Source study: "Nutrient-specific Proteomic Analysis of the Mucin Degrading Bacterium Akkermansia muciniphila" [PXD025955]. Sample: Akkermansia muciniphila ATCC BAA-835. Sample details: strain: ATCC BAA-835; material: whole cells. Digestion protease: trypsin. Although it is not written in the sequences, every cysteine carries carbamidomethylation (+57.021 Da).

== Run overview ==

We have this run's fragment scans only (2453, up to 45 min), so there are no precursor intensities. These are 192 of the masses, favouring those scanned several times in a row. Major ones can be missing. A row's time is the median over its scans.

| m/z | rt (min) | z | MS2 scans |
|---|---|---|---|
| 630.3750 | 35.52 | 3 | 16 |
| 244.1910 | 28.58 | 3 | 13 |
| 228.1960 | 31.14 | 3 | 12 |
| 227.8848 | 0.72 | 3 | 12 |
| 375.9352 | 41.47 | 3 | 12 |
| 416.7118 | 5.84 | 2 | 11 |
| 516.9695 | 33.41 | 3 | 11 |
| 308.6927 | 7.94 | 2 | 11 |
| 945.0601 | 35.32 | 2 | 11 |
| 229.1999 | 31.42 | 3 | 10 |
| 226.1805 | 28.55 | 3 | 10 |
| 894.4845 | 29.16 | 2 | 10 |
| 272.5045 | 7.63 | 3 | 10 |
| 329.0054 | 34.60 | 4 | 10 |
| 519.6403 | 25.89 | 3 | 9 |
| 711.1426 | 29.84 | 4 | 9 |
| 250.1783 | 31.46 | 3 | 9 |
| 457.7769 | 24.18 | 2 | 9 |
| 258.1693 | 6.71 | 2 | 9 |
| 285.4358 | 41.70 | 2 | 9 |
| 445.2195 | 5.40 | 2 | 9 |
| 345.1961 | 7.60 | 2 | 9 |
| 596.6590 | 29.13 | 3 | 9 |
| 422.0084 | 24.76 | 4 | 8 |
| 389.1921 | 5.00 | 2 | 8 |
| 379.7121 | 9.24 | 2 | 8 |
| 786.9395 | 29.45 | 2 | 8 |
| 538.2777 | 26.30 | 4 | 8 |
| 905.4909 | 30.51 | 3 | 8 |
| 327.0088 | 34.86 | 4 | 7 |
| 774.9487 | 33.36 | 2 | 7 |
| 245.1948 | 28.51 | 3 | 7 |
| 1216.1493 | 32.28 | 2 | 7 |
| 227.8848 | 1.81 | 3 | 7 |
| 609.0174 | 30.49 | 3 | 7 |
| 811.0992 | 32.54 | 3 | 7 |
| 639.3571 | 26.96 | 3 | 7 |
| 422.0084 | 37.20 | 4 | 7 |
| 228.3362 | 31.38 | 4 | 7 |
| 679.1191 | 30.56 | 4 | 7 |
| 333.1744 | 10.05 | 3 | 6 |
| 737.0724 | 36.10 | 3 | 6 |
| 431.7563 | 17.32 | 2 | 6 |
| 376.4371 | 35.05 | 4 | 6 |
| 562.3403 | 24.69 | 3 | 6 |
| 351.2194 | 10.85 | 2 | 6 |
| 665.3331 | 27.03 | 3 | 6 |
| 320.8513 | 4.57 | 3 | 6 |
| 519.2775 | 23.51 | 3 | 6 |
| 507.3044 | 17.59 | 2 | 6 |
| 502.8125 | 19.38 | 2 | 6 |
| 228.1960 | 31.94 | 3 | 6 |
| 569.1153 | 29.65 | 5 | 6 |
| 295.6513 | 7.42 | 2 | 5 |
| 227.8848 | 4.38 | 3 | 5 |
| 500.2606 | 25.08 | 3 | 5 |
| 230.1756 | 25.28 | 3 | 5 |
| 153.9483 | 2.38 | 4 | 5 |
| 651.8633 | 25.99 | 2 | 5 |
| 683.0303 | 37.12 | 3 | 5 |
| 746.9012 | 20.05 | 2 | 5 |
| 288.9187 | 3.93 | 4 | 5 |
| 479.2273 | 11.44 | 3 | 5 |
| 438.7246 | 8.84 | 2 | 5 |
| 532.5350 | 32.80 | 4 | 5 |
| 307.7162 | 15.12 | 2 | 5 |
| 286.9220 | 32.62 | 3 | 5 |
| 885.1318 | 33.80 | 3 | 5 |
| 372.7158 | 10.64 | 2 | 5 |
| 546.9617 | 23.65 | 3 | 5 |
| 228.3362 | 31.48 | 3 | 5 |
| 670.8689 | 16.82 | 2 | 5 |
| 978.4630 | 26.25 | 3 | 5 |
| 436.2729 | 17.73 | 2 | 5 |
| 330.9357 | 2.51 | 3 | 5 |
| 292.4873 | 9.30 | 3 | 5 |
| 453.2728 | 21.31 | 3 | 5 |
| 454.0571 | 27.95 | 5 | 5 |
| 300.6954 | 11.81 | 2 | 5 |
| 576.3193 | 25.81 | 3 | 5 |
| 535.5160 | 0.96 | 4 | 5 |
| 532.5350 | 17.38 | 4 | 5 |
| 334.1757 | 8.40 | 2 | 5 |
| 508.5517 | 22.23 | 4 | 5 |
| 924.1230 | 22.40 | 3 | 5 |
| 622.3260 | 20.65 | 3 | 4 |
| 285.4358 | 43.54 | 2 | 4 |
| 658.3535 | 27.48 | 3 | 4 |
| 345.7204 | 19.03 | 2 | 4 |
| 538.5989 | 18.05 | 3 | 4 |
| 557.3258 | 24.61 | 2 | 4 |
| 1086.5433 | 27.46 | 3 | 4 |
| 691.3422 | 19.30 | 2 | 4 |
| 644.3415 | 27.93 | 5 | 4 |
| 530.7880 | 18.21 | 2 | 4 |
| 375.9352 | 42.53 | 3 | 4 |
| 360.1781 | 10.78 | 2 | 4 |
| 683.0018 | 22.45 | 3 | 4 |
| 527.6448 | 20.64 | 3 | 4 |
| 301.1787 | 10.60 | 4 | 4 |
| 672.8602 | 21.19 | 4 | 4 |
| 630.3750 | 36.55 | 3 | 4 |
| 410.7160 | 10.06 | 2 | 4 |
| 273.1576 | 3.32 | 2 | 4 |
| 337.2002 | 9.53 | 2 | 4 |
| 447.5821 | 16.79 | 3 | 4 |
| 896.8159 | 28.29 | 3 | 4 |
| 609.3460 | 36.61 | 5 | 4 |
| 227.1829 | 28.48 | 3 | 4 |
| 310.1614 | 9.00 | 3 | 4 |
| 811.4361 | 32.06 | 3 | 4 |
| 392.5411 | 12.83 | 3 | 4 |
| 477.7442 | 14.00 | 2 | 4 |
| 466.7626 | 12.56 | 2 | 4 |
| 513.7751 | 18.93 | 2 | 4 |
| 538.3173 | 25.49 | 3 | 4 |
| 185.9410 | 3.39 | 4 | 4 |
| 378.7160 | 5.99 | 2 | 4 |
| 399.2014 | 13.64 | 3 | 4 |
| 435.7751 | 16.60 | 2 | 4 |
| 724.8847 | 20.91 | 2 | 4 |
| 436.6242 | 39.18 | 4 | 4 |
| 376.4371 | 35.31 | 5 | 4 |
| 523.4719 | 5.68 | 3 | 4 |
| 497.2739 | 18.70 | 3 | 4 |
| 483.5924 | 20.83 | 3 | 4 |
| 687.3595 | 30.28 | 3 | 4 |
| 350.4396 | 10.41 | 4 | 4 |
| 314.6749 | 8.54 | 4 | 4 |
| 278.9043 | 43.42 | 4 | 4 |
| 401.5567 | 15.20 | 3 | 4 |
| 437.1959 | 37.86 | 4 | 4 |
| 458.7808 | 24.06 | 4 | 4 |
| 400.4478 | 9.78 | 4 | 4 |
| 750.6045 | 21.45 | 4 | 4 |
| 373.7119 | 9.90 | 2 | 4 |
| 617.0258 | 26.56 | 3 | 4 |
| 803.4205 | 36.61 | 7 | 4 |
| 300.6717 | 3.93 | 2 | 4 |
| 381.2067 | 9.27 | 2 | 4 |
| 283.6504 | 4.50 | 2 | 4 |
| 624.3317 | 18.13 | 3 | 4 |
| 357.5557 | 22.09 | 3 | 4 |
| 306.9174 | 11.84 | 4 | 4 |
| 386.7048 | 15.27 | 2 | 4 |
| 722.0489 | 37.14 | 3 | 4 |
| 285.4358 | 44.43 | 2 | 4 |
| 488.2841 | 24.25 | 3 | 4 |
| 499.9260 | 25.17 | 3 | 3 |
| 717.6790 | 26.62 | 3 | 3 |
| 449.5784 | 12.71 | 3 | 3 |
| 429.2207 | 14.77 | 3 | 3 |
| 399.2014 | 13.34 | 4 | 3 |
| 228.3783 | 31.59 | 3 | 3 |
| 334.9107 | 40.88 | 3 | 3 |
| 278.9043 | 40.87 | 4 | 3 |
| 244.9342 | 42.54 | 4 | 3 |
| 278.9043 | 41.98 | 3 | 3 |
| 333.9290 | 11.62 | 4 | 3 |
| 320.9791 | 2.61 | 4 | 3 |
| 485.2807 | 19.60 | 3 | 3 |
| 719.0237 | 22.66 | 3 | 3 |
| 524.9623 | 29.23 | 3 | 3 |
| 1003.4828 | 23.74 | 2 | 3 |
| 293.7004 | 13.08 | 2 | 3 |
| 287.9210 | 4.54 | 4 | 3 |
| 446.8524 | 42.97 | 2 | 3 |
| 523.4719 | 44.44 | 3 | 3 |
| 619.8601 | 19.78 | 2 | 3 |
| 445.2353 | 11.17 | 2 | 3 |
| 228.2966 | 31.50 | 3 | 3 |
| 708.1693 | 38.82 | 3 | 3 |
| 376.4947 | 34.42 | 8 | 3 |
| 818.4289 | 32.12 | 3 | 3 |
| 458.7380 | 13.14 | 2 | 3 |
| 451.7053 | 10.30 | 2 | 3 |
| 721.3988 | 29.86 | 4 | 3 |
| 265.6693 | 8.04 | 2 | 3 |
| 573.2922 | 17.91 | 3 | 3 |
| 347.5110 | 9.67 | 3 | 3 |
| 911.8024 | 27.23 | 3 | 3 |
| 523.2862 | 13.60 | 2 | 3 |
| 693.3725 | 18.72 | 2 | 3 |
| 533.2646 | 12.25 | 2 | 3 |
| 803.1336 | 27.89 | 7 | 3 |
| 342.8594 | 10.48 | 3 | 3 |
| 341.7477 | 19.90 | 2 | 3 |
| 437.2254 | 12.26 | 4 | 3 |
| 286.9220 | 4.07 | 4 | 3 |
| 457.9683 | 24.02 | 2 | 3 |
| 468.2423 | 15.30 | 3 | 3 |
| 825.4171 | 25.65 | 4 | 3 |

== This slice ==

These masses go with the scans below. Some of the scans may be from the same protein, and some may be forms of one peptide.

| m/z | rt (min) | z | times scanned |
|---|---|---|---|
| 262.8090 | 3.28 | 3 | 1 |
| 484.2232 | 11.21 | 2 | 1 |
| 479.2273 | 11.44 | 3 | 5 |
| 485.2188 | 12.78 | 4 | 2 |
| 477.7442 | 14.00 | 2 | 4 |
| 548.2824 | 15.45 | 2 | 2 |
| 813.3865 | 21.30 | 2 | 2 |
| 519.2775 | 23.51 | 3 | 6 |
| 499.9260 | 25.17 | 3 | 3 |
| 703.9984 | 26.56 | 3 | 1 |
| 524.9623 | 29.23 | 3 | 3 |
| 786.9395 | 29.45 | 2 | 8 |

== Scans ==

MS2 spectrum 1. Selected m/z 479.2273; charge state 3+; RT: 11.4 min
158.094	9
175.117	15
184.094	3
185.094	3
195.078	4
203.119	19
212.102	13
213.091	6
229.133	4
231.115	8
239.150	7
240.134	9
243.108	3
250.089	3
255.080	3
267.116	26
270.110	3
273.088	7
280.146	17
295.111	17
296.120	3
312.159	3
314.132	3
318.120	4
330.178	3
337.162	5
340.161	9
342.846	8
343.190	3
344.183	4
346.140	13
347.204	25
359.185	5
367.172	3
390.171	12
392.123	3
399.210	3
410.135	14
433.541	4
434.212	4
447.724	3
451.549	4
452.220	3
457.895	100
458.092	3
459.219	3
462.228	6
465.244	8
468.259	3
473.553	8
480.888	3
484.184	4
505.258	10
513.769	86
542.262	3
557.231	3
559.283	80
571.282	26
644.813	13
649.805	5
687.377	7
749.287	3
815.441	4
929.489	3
What each peak is: 158.094 (y1-NH3); 175.117 (y1); 212.102 (int(PN)); 229.133 (y2-NH3); 231.115 (b2-CH4SO); 243.108 (int(NQ)); 267.116 (a2); 280.146 (y5++); 295.111 (b2); 314.132 (int(PDT)); 330.178 (y3-NH3); 340.161 (int(PNQ)); 342.846 (y9+++); 346.140 (b3-CH4SO); 347.204 (y3); 392.123 (b3-H2O); 399.210 (y7-H2O++); 410.135 (b3); 457.895 (precursor-CH4SO+++); 462.228 (y4); 465.244 (y8++); 468.259 (int(PNQK)); 473.553 (precursor-NH3+++); 505.258 (y9-NH3++); 513.769 (y9++); 542.262 (y5-NH3); 557.231 (b5-CH4SO); 559.283 (y5); 571.282 (y10++); 644.813 (y11++); 687.377 (y6); 749.287 (b6); 815.441 (y7); 929.489 (y8)
Sequences that fit:
#1 M[+15.9949]FDPNQKPDTAR: 99%
Protein: Glutamate decarboxylase (Amuc_0372, B2UN99)

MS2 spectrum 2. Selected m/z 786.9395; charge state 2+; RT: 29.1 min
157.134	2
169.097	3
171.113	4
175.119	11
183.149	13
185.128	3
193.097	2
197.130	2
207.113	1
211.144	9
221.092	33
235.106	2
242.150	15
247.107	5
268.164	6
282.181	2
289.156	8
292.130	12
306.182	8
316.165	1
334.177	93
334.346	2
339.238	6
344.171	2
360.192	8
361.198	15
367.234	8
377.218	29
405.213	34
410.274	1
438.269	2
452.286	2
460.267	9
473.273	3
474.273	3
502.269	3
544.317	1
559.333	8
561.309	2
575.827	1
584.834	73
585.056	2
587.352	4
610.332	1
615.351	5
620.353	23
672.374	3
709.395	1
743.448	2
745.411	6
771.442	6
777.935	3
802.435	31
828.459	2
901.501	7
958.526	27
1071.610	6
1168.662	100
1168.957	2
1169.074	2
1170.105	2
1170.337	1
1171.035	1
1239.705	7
What each peak is: 157.134 (int(LA-CO)); 169.097 (int(AP)); 171.113 (int(GL)); 175.119 (y1); 183.149 (int(PL-CO)); 185.128 (int(LA)); 193.097 (a2); 211.144 (int(PL)); 221.092 (b2); 242.150 (int(GLA)); 268.164 (int(PLG)); 282.181 (int(LAP)); 306.182 (a3); 316.165 (b3-H2O); 334.177 (b3); 344.171 (y2-NH3); 361.198 (y2); 367.234 (int(PLGV)); 377.218 (a4); 405.213 (b4); 460.267 (y3); 474.273 (a5); 502.269 (b5); 559.333 (y4); 584.834 (y10++); 587.352 (a6); 610.332 (int(PLGVGW)); 615.351 (b6); 620.353 (y11++); 672.374 (b7); 743.448 (a8); 745.411 (y5); 771.442 (b8); 777.935 (precursor-H2O++); 802.435 (y6); 828.459 (b9); 901.501 (y7); 958.526 (y8); 1071.610 (y9); 1168.662 (y10); 1239.705 (y11)
Sequences that fit:
#1 YGLAPLGVGWVVWR: 99%
Protein: Glutamate decarboxylase (Amuc_0372, B2UN99)

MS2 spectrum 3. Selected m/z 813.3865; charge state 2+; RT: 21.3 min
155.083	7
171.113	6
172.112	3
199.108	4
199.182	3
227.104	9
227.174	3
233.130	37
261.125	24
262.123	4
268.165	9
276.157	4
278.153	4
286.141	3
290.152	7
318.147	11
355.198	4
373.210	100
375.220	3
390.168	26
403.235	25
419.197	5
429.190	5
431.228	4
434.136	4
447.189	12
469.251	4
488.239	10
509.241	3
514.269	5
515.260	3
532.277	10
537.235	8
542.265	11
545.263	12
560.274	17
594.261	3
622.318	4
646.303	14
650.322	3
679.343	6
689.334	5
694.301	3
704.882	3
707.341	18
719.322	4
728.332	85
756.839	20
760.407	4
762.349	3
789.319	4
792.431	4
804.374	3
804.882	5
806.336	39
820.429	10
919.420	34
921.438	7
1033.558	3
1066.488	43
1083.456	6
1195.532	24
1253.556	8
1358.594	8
What each peak is: 155.083 (int(GP)); 171.113 (b2); 199.108 (int(PE-CO)); 227.104 (int(PE)); 233.130 (int(PY-CO)); 261.125 (int(PY)); 268.165 (b3); 276.157 (y2); 318.147 (int(GPY)); 355.198 (y3-H2O); 373.210 (y3); 390.168 (int(PYE)); 403.235 (a4); 431.228 (b4); 434.136 (int(CTGD)); 447.189 (int(GPYE)); 488.239 (y4); 532.277 (a5); 537.235 (int(PYEF)); 542.265 (b5-H2O); 545.263 (y5); 560.274 (b5); 646.303 (y6); 650.322 (int(PYEFI)); 679.343 (a6); 689.334 (b6-H2O); 707.341 (b6); 719.322 (y12-H2O++); 728.332 (y12++); 756.839 (y13++); 789.319 (y7-NH3); 792.431 (a7); 804.374 (precursor-H2O++); 804.882 (precursor-H2O++ isotope); 806.336 (y7); 820.429 (b7); 919.420 (y8); 1066.488 (y9); 1195.532 (y10); 1253.556 (b11); 1358.594 (y11)
Sequences that fit:
#1 LGPYEFICTGDPEK: 90%
Protein: Glutamate decarboxylase (Amuc_0372, B2UN99)

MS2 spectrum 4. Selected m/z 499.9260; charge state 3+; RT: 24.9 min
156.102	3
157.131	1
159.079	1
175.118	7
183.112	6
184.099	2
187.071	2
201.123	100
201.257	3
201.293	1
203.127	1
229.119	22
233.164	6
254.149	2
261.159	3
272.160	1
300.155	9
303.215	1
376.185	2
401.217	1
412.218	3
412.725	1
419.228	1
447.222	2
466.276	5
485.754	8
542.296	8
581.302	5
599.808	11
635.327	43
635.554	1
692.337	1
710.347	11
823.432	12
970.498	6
What each peak is: 175.118 (y1); 187.071 (int(AD)); 201.123 (a2); 229.119 (b2); 233.164 (int(LF-CO)); 261.159 (int(LF)); 272.160 (a3); 300.155 (b3); 303.215 (y2); 376.185 (int(DLF)); 412.218 (y6++); 447.222 (int(ADLF)); 466.276 (y3); 485.754 (y7++); 542.296 (y8++); 581.302 (y4); 599.808 (y9++); 635.327 (y10++); 692.337 (y5-H2O); 710.347 (y5); 823.432 (y6); 970.498 (y7)
Sequences that fit:
#1 DLADLFLEDYKR: 99%
Protein: Glutamate decarboxylase (Amuc_0372, B2UN99)

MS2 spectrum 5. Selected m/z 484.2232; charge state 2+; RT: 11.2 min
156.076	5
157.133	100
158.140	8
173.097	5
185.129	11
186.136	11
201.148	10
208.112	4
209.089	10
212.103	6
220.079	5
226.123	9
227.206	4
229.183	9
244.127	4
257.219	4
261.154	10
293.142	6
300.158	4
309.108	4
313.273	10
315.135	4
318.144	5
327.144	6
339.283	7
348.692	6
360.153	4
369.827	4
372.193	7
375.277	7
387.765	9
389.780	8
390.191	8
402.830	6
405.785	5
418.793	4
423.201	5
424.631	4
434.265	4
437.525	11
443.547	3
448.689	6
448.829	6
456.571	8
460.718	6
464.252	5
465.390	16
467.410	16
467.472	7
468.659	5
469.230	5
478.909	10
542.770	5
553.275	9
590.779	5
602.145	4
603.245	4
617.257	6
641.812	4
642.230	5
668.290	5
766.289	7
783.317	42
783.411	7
What each peak is: 157.133 (a2); 185.129 (b2); 244.127 (y2-NH3); 261.154 (y2); 300.158 (b3); 372.193 (y3-H2O); 390.191 (y3); 668.290 (y5); 766.289 (y6-NH3); 783.317 (y6)
Sequences that fit:
#1 ALDDYENK: 75%
Protein: Glutamate decarboxylase (Amuc_0372, B2UN99), if the peptide is right

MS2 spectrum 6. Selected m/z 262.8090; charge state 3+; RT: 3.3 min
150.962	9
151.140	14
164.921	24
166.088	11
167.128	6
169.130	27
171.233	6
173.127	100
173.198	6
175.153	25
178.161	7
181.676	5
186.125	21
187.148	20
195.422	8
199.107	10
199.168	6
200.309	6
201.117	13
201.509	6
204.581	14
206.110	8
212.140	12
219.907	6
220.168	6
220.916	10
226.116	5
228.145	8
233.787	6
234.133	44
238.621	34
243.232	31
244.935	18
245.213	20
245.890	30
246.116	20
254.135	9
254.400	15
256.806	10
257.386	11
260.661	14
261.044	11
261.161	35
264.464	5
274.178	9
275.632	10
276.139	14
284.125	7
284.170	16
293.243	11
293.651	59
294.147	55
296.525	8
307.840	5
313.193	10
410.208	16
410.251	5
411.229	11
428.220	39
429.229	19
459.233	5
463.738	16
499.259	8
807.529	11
What each peak is: 173.127 (a2); 256.806 (precursor-H2O+++); 284.170 (y2); 293.651 (y6++); 410.208 (y4-H2O); 428.220 (y4); 499.259 (y5)
Sequences that fit:
#1 SISASGHK: 60%
Protein: Glutamate decarboxylase (Amuc_0372, B2UN99), if the peptide is right

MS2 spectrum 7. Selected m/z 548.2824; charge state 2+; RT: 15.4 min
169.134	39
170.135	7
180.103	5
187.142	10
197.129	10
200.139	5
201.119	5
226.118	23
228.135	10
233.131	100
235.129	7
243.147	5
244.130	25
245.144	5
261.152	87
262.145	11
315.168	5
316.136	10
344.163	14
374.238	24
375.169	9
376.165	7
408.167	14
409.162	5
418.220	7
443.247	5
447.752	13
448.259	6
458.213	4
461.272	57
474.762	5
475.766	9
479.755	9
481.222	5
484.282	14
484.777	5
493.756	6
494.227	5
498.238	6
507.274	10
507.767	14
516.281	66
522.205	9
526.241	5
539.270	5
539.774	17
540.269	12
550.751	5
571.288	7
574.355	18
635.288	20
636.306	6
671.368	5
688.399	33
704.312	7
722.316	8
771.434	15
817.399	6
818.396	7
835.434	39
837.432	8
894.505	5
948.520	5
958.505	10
What each peak is: 197.129 (b2-CH4SO); 200.139 (int(NL-CO)); 228.135 (int(NL)); 233.131 (a2); 243.147 (y2-H2O); 244.130 (y2-NH3); 261.152 (y2); 315.168 (int(NLS)); 344.163 (b3-CH4SO); 374.238 (y3); 375.169 (int(LM[+15.9949]N)); 408.167 (b3); 418.220 (y7++); 461.272 (y4); 474.762 (y8++); 516.281 (precursor-CH4SO++); 522.205 (b4); 539.270 (precursor-H2O++); 571.288 (b5-CH4SO); 574.355 (y5); 635.288 (b5); 671.368 (y6-NH3); 688.399 (y6); 704.312 (b6-H2O); 722.316 (b6); 771.434 (y7-CH4SO); 817.399 (b7-H2O); 835.434 (y7); 948.520 (y8)
Sequences that fit:
#1 M[+15.9949]LM[+15.9949]NLSINK: 70%
#2 M[+15.9949]LM[+15.9949]NISINK: 25%
Protein: Glutamate decarboxylase (Amuc_0372, B2UN99)

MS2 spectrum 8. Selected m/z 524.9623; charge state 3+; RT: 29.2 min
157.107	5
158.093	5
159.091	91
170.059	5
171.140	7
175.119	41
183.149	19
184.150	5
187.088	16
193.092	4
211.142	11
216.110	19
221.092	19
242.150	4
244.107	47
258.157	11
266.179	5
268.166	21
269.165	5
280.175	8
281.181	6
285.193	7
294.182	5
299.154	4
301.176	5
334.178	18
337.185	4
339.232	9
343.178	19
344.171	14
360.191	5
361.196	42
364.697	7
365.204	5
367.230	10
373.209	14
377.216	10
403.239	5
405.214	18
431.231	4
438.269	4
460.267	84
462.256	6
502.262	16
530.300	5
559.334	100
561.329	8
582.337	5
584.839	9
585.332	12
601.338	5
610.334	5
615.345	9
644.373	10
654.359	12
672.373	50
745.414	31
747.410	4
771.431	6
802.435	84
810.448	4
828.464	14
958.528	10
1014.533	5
Same neutral mass as scan 2, in a different charge state and at about the same time. Shared peaks include that scan's y1, y2, y3, y4, y5, y6, y8 and y10++.
What each peak is: 157.107 (y1-H2O); 158.093 (y1-NH3); 159.091 (imm. W); 175.119 (y1); 183.149 (int(PL-CO)); 211.142 (int(PL)); 221.092 (b2); 242.150 (int(GLA)); 244.107 (int(GW)); 268.166 (int(PLG)); 280.175 (y4++); 334.178 (b3); 343.178 (int(VGW)); 344.171 (y2-NH3); 361.196 (y2); 364.697 (y5-NH3++); 373.209 (y5++); 377.216 (a4); 405.214 (b4); 460.267 (y3); 502.262 (b5); 559.334 (y4); 584.839 (y10++); 610.334 (int(PLGVGW)); 615.345 (b6); 644.373 (a7); 654.359 (b7-H2O); 672.373 (b7); 745.414 (y5); 771.431 (b8); 802.435 (y6); 810.448 (b9-H2O); 828.464 (b9); 958.528 (y8); 1014.533 (b10)
Sequences that fit:
#1 YGLAPLGVGWVVWR: 99%
Protein: Glutamate decarboxylase (Amuc_0372, B2UN99)

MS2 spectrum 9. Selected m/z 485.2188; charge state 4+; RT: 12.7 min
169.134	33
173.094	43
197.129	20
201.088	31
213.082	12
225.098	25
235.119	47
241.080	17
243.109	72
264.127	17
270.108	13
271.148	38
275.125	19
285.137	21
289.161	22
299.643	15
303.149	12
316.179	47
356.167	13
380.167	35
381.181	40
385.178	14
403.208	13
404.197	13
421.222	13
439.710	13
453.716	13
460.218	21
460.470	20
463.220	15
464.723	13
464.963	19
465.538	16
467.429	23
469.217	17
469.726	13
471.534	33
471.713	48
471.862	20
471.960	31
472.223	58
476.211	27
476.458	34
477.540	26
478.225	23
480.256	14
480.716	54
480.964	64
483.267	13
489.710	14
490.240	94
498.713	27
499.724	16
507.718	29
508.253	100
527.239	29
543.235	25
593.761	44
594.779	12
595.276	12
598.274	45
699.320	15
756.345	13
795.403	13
What each peak is: 169.134 (int(PV-CO)); 173.094 (int(TA)); 197.129 (int(PV)); 201.088 (int(AE)); 225.098 (y2-H2O); 235.119 (b2); 243.109 (y2); 264.127 (y4++); 275.125 (int(HH)); 285.137 (int(FH)); 299.643 (y5++); 316.179 (b3-H2O); 380.167 (y3); 403.208 (b4-H2O); 421.222 (b4); 453.716 (b9-H2O++); 469.217 (precursor-CH4SO++++); 477.540 (y13+++); 480.256 (a5); 480.716 (precursor-H2O++++); 480.964 (precursor-NH3++++); 490.240 (b5-H2O); 498.713 (y9-H2O++); 507.718 (y9++); 508.253 (b5); 527.239 (y4); 543.235 (y10++); 593.761 (y11++); 598.274 (y5); 699.320 (y6); 756.345 (y7)
Sequences that fit:
#1 HPVSSPM[+15.9949]TAEEGTAFHHS: 99%
Protein: Glutamate decarboxylase (Amuc_0372, B2UN99)

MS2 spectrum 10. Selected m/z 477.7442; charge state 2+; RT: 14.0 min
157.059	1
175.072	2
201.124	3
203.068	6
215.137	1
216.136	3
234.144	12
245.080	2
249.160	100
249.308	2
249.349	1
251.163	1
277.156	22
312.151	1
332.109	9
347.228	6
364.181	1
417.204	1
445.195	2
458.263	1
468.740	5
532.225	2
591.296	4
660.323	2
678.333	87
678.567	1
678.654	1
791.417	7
What each peak is: 175.072 (int(SD-CO)); 201.124 (int(IS)); 203.068 (int(SD)); 216.136 (y2-H2O); 234.144 (y2); 249.160 (a2); 277.156 (b2); 332.109 (int(SDE)); 347.228 (y3); 364.181 (b3); 445.195 (int(ISDE)); 458.263 (y4-H2O); 468.740 (precursor-H2O++); 591.296 (y5); 660.323 (y6-H2O); 678.333 (y6); 791.417 (y7)
Sequences that fit:
#1 YISDELSK: 98%
Protein: Glutamate decarboxylase (Amuc_0372, B2UN99)

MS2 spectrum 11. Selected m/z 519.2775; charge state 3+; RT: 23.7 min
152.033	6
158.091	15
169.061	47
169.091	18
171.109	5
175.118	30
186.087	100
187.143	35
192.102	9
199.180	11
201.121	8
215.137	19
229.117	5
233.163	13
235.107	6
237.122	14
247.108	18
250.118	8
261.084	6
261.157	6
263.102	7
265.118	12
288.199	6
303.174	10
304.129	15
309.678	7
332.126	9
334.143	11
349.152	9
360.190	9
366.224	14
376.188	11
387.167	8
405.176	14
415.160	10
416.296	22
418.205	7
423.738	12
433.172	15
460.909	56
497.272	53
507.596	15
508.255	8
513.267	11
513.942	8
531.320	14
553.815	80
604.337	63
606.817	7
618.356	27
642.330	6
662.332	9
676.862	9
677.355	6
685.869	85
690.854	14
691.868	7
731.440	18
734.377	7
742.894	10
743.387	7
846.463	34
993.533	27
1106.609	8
What each peak is: 158.091 (a2); 169.061 (b2-NH3); 175.118 (y1); 186.087 (b2); 187.143 (int(TL-CO)); 201.121 (int(LS)); 215.137 (int(TL)); 229.117 (int(DL)); 235.107 (int(FD-CO)); 237.122 (int(YT-CO)); 247.108 (int(YT-H2O)); 263.102 (int(FD)); 265.118 (int(YT)); 288.199 (y2); 309.678 (y5++); 332.126 (b3-NH3); 349.152 (b3); 366.224 (y6++); 376.188 (int(LFD)); 416.296 (y3); 423.738 (y7++); 433.172 (b4-NH3); 497.272 (y8++); 513.267 (precursor-H2O+++); 531.320 (y4); 553.815 (y9++); 604.337 (y10++); 618.356 (y5); 676.862 (y11-H2O++); 677.355 (y11-NH3++); 685.869 (y11++); 731.440 (y6); 734.377 (y12-NH3++); 742.894 (y12++); 846.463 (y7); 993.533 (y8); 1106.609 (y9)
Sequences that fit:
#1 ANYTLFDLSDKLR: 99%
Protein: Glutamate decarboxylase (Amuc_0372, B2UN99)

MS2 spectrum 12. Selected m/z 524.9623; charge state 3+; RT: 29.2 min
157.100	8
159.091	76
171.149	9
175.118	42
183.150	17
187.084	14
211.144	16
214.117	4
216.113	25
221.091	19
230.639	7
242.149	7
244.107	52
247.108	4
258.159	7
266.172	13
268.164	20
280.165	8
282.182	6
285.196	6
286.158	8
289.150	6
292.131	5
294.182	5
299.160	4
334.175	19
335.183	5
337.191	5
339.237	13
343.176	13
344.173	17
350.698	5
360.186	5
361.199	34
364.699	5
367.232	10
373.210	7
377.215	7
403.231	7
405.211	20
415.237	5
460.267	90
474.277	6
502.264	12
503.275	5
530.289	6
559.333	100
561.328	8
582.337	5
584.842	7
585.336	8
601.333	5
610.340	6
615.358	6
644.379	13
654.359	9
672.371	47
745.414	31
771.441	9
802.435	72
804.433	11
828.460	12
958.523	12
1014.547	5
The same precursor as scan 8 and at about the same time. Recurring here: scan 8's y2, y3, y4, y5, y5++, y6, y8 and y10++.
What each peak is: 159.091 (imm. W); 175.118 (y1); 183.150 (int(PL-CO)); 211.144 (int(PL)); 214.117 (int(GVG)); 216.113 (int(GW-CO)); 221.091 (b2); 230.639 (y3++); 242.149 (int(GLA)); 244.107 (int(GW)); 268.164 (int(PLG)); 282.182 (int(LAP)); 334.175 (b3); 343.176 (int(VGW)); 344.173 (y2-NH3); 361.199 (y2); 364.699 (y5-NH3++); 367.232 (int(PLGV)); 373.210 (y5++); 377.215 (a4); 405.211 (b4); 460.267 (y3); 502.264 (b5); 559.333 (y4); 584.842 (y10++); 615.358 (b6); 644.379 (a7); 654.359 (b7-H2O); 672.371 (b7); 745.414 (y5); 771.441 (b8); 802.435 (y6); 828.460 (b9); 958.523 (y8); 1014.547 (b10)
Sequences that fit:
#1 YGLAPLGVGWVVWR: 99%
Protein: Glutamate decarboxylase (Amuc_0372, B2UN99)

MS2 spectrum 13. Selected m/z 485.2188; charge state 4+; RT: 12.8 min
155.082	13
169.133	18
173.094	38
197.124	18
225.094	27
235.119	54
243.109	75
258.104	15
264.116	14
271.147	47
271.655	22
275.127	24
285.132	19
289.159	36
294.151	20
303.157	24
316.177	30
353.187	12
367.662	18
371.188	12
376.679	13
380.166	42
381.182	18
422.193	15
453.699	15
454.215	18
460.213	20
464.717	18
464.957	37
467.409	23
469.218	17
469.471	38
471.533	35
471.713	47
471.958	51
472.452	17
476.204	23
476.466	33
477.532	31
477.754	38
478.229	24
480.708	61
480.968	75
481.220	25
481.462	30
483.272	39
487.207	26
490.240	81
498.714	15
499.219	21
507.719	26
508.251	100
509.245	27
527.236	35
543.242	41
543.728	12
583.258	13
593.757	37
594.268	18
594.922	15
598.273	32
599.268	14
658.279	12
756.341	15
The same precursor as scan 9 and at about the same time. Shared peaks include scan 9's y3, y4, y5, y7, y9++, y10++, y11++ and y13+++.
What each peak is: 225.094 (y2-H2O); 235.119 (b2); 243.109 (y2); 275.127 (int(HH)); 285.132 (int(FH)); 294.151 (b6-H2O++); 303.157 (b6++); 316.177 (b3-H2O); 367.662 (b7-H2O++); 376.679 (b7++); 380.166 (y3); 422.193 (int(FHH)); 469.218 (precursor-CH4SO++++); 477.532 (y13+++); 480.708 (precursor-H2O++++); 480.968 (precursor-NH3++++); 481.220 (precursor-NH3++++ isotope); 490.240 (b5-H2O); 498.714 (y9-H2O++); 507.719 (y9++); 508.251 (b5); 527.236 (y4); 543.242 (y10++); 593.757 (y11++); 598.273 (y5); 658.279 (y12-H2O++); 756.341 (y7)
Sequences that fit:
#1 HPVSSPM[+15.9949]TAEEGTAFHHS: 99%
Protein: Glutamate decarboxylase (Amuc_0372, B2UN99)

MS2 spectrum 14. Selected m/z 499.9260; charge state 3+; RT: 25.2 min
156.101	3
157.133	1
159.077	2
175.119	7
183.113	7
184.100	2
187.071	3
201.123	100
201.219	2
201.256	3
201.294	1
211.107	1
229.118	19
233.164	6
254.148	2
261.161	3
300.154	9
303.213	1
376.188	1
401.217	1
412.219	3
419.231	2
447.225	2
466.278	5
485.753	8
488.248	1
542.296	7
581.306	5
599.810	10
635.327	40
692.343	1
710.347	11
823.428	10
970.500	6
The same precursor as scan 4 and at about the same time. Shared peaks include that scan's y5, y6, y6++, y7, y7++, y8++, y9++ and y10++.
What each peak is: 159.077 (int(AD-CO)); 175.119 (y1); 187.071 (int(AD)); 201.123 (a2); 211.107 (b2-H2O); 229.118 (b2); 233.164 (int(LF-CO)); 261.161 (int(LF)); 300.154 (b3); 303.213 (y2); 376.188 (int(DLF)); 412.219 (y6++); 447.225 (int(ADLF)); 466.278 (y3); 485.753 (y7++); 542.296 (y8++); 581.306 (y4); 599.810 (y9++); 635.327 (y10++); 692.343 (y5-H2O); 710.347 (y5); 823.428 (y6); 970.500 (y7)
Sequences that fit:
#1 DLADLFLEDYKR: 99%
Protein: Glutamate decarboxylase (Amuc_0372, B2UN99)

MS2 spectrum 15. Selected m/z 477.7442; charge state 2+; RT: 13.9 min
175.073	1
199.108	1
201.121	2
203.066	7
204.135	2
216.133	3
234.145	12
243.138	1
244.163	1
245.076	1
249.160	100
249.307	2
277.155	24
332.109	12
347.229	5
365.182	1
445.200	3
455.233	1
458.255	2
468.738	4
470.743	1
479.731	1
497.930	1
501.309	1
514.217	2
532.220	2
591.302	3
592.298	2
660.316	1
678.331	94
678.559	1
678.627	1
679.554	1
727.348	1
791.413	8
The same precursor as scan 10 and at about the same time. Recurring here: that scan's b2, y2, y3, y5, y6 and y7.
What each peak is: 175.073 (int(SD-CO)); 203.066 (int(SD)); 216.133 (y2-H2O); 234.145 (y2); 245.076 (int(DE)); 249.160 (a2); 277.155 (b2); 332.109 (int(SDE)); 347.229 (y3); 458.255 (y4-H2O); 468.738 (precursor-H2O++); 591.302 (y5); 660.316 (y6-H2O); 678.331 (y6); 791.413 (y7)
Sequences that fit:
#1 YISDELSK: 99%
Protein: Glutamate decarboxylase (Amuc_0372, B2UN99)

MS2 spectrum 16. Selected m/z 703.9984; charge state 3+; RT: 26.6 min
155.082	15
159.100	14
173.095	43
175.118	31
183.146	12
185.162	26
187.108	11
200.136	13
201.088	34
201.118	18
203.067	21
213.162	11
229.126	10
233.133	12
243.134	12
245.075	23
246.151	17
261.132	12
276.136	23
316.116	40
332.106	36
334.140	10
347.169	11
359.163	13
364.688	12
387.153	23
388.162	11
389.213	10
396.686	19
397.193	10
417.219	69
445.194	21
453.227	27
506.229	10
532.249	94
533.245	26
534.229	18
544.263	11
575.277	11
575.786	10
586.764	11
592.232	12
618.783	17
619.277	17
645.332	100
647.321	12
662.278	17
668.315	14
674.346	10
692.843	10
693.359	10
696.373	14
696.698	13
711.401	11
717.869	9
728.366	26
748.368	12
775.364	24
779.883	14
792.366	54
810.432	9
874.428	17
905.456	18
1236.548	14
What each peak is: 173.095 (a2); 175.118 (y1); 187.108 (int(VS)); 201.088 (b2); 203.067 (int(SD)); 213.162 (int(LV)); 229.126 (y2-NH3); 243.134 (int(EL)); 245.075 (int(ED)); 246.151 (y2); 276.136 (int(FQ)); 316.116 (b3); 332.106 (int(SDE)); 334.140 (int(DAF)); 347.169 (int(AFQ)); 364.688 (y7-CH4SO++); 387.153 (b4); 396.686 (y7++); 417.219 (y4); 445.194 (int(SDEL)); 453.227 (y8++); 532.249 (y5); 534.229 (b5); 618.783 (y11++); 645.332 (y6); 662.278 (b6); 668.315 (y12++); 728.366 (y7-CH4SO); 775.364 (b7); 779.883 (y14-H2O++); 792.366 (y7); 874.428 (b8); 905.456 (y8); 1236.548 (y11)
Sequences that fit:
#1 AEDAFQLVSDELM[+15.9949]LDGNAR: 99%
Protein: Glutamate decarboxylase (Amuc_0372, B2UN99)

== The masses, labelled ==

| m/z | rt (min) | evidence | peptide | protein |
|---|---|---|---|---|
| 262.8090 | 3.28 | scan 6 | SISASGHK (uncertain) | Glutamate decarboxylase (B2UN99), if the peptide is right |
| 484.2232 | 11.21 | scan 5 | ALDDYENK (uncertain) | Glutamate decarboxylase (B2UN99), if the peptide is right |
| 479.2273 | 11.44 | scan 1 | M[+15.9949]FDPNQKPDTAR | Glutamate decarboxylase (B2UN99) |
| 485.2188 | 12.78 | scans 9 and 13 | HPVSSPM[+15.9949]TAEEGTAFHHS | Glutamate decarboxylase (B2UN99) |
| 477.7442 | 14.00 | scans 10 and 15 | YISDELSK | Glutamate decarboxylase (B2UN99) |
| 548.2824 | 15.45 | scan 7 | M[+15.9949]LM[+15.9949]NLSINK (I or L uncertain) | Glutamate decarboxylase (B2UN99) |
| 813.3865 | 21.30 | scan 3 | LGPYEFICTGDPEK | Glutamate decarboxylase (B2UN99) |
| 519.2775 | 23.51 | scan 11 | ANYTLFDLSDKLR | Glutamate decarboxylase (B2UN99) |
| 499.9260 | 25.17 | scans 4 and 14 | DLADLFLEDYKR | Glutamate decarboxylase (B2UN99) |
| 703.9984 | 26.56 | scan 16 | AEDAFQLVSDELM[+15.9949]LDGNAR | Glutamate decarboxylase (B2UN99) |
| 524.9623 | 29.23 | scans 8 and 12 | YGLAPLGVGWVVWR | Glutamate decarboxylase (B2UN99) |
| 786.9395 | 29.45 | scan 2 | YGLAPLGVGWVVWR | Glutamate decarboxylase (B2UN99) |

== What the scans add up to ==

- Scans 1, 2, 3, 4, 7, 8, 9, 10, 11, 12, 13, 14, 15 and 16: 9 peptides of Glutamate decarboxylase (Amuc_0372, B2UN99). These scans cover residues 1-12, 39-57, 74-82, 275-288, 350-371, 386-398, 430-441 and 449-466 of its 466 residues. Scans 5 and 6 may belong here too.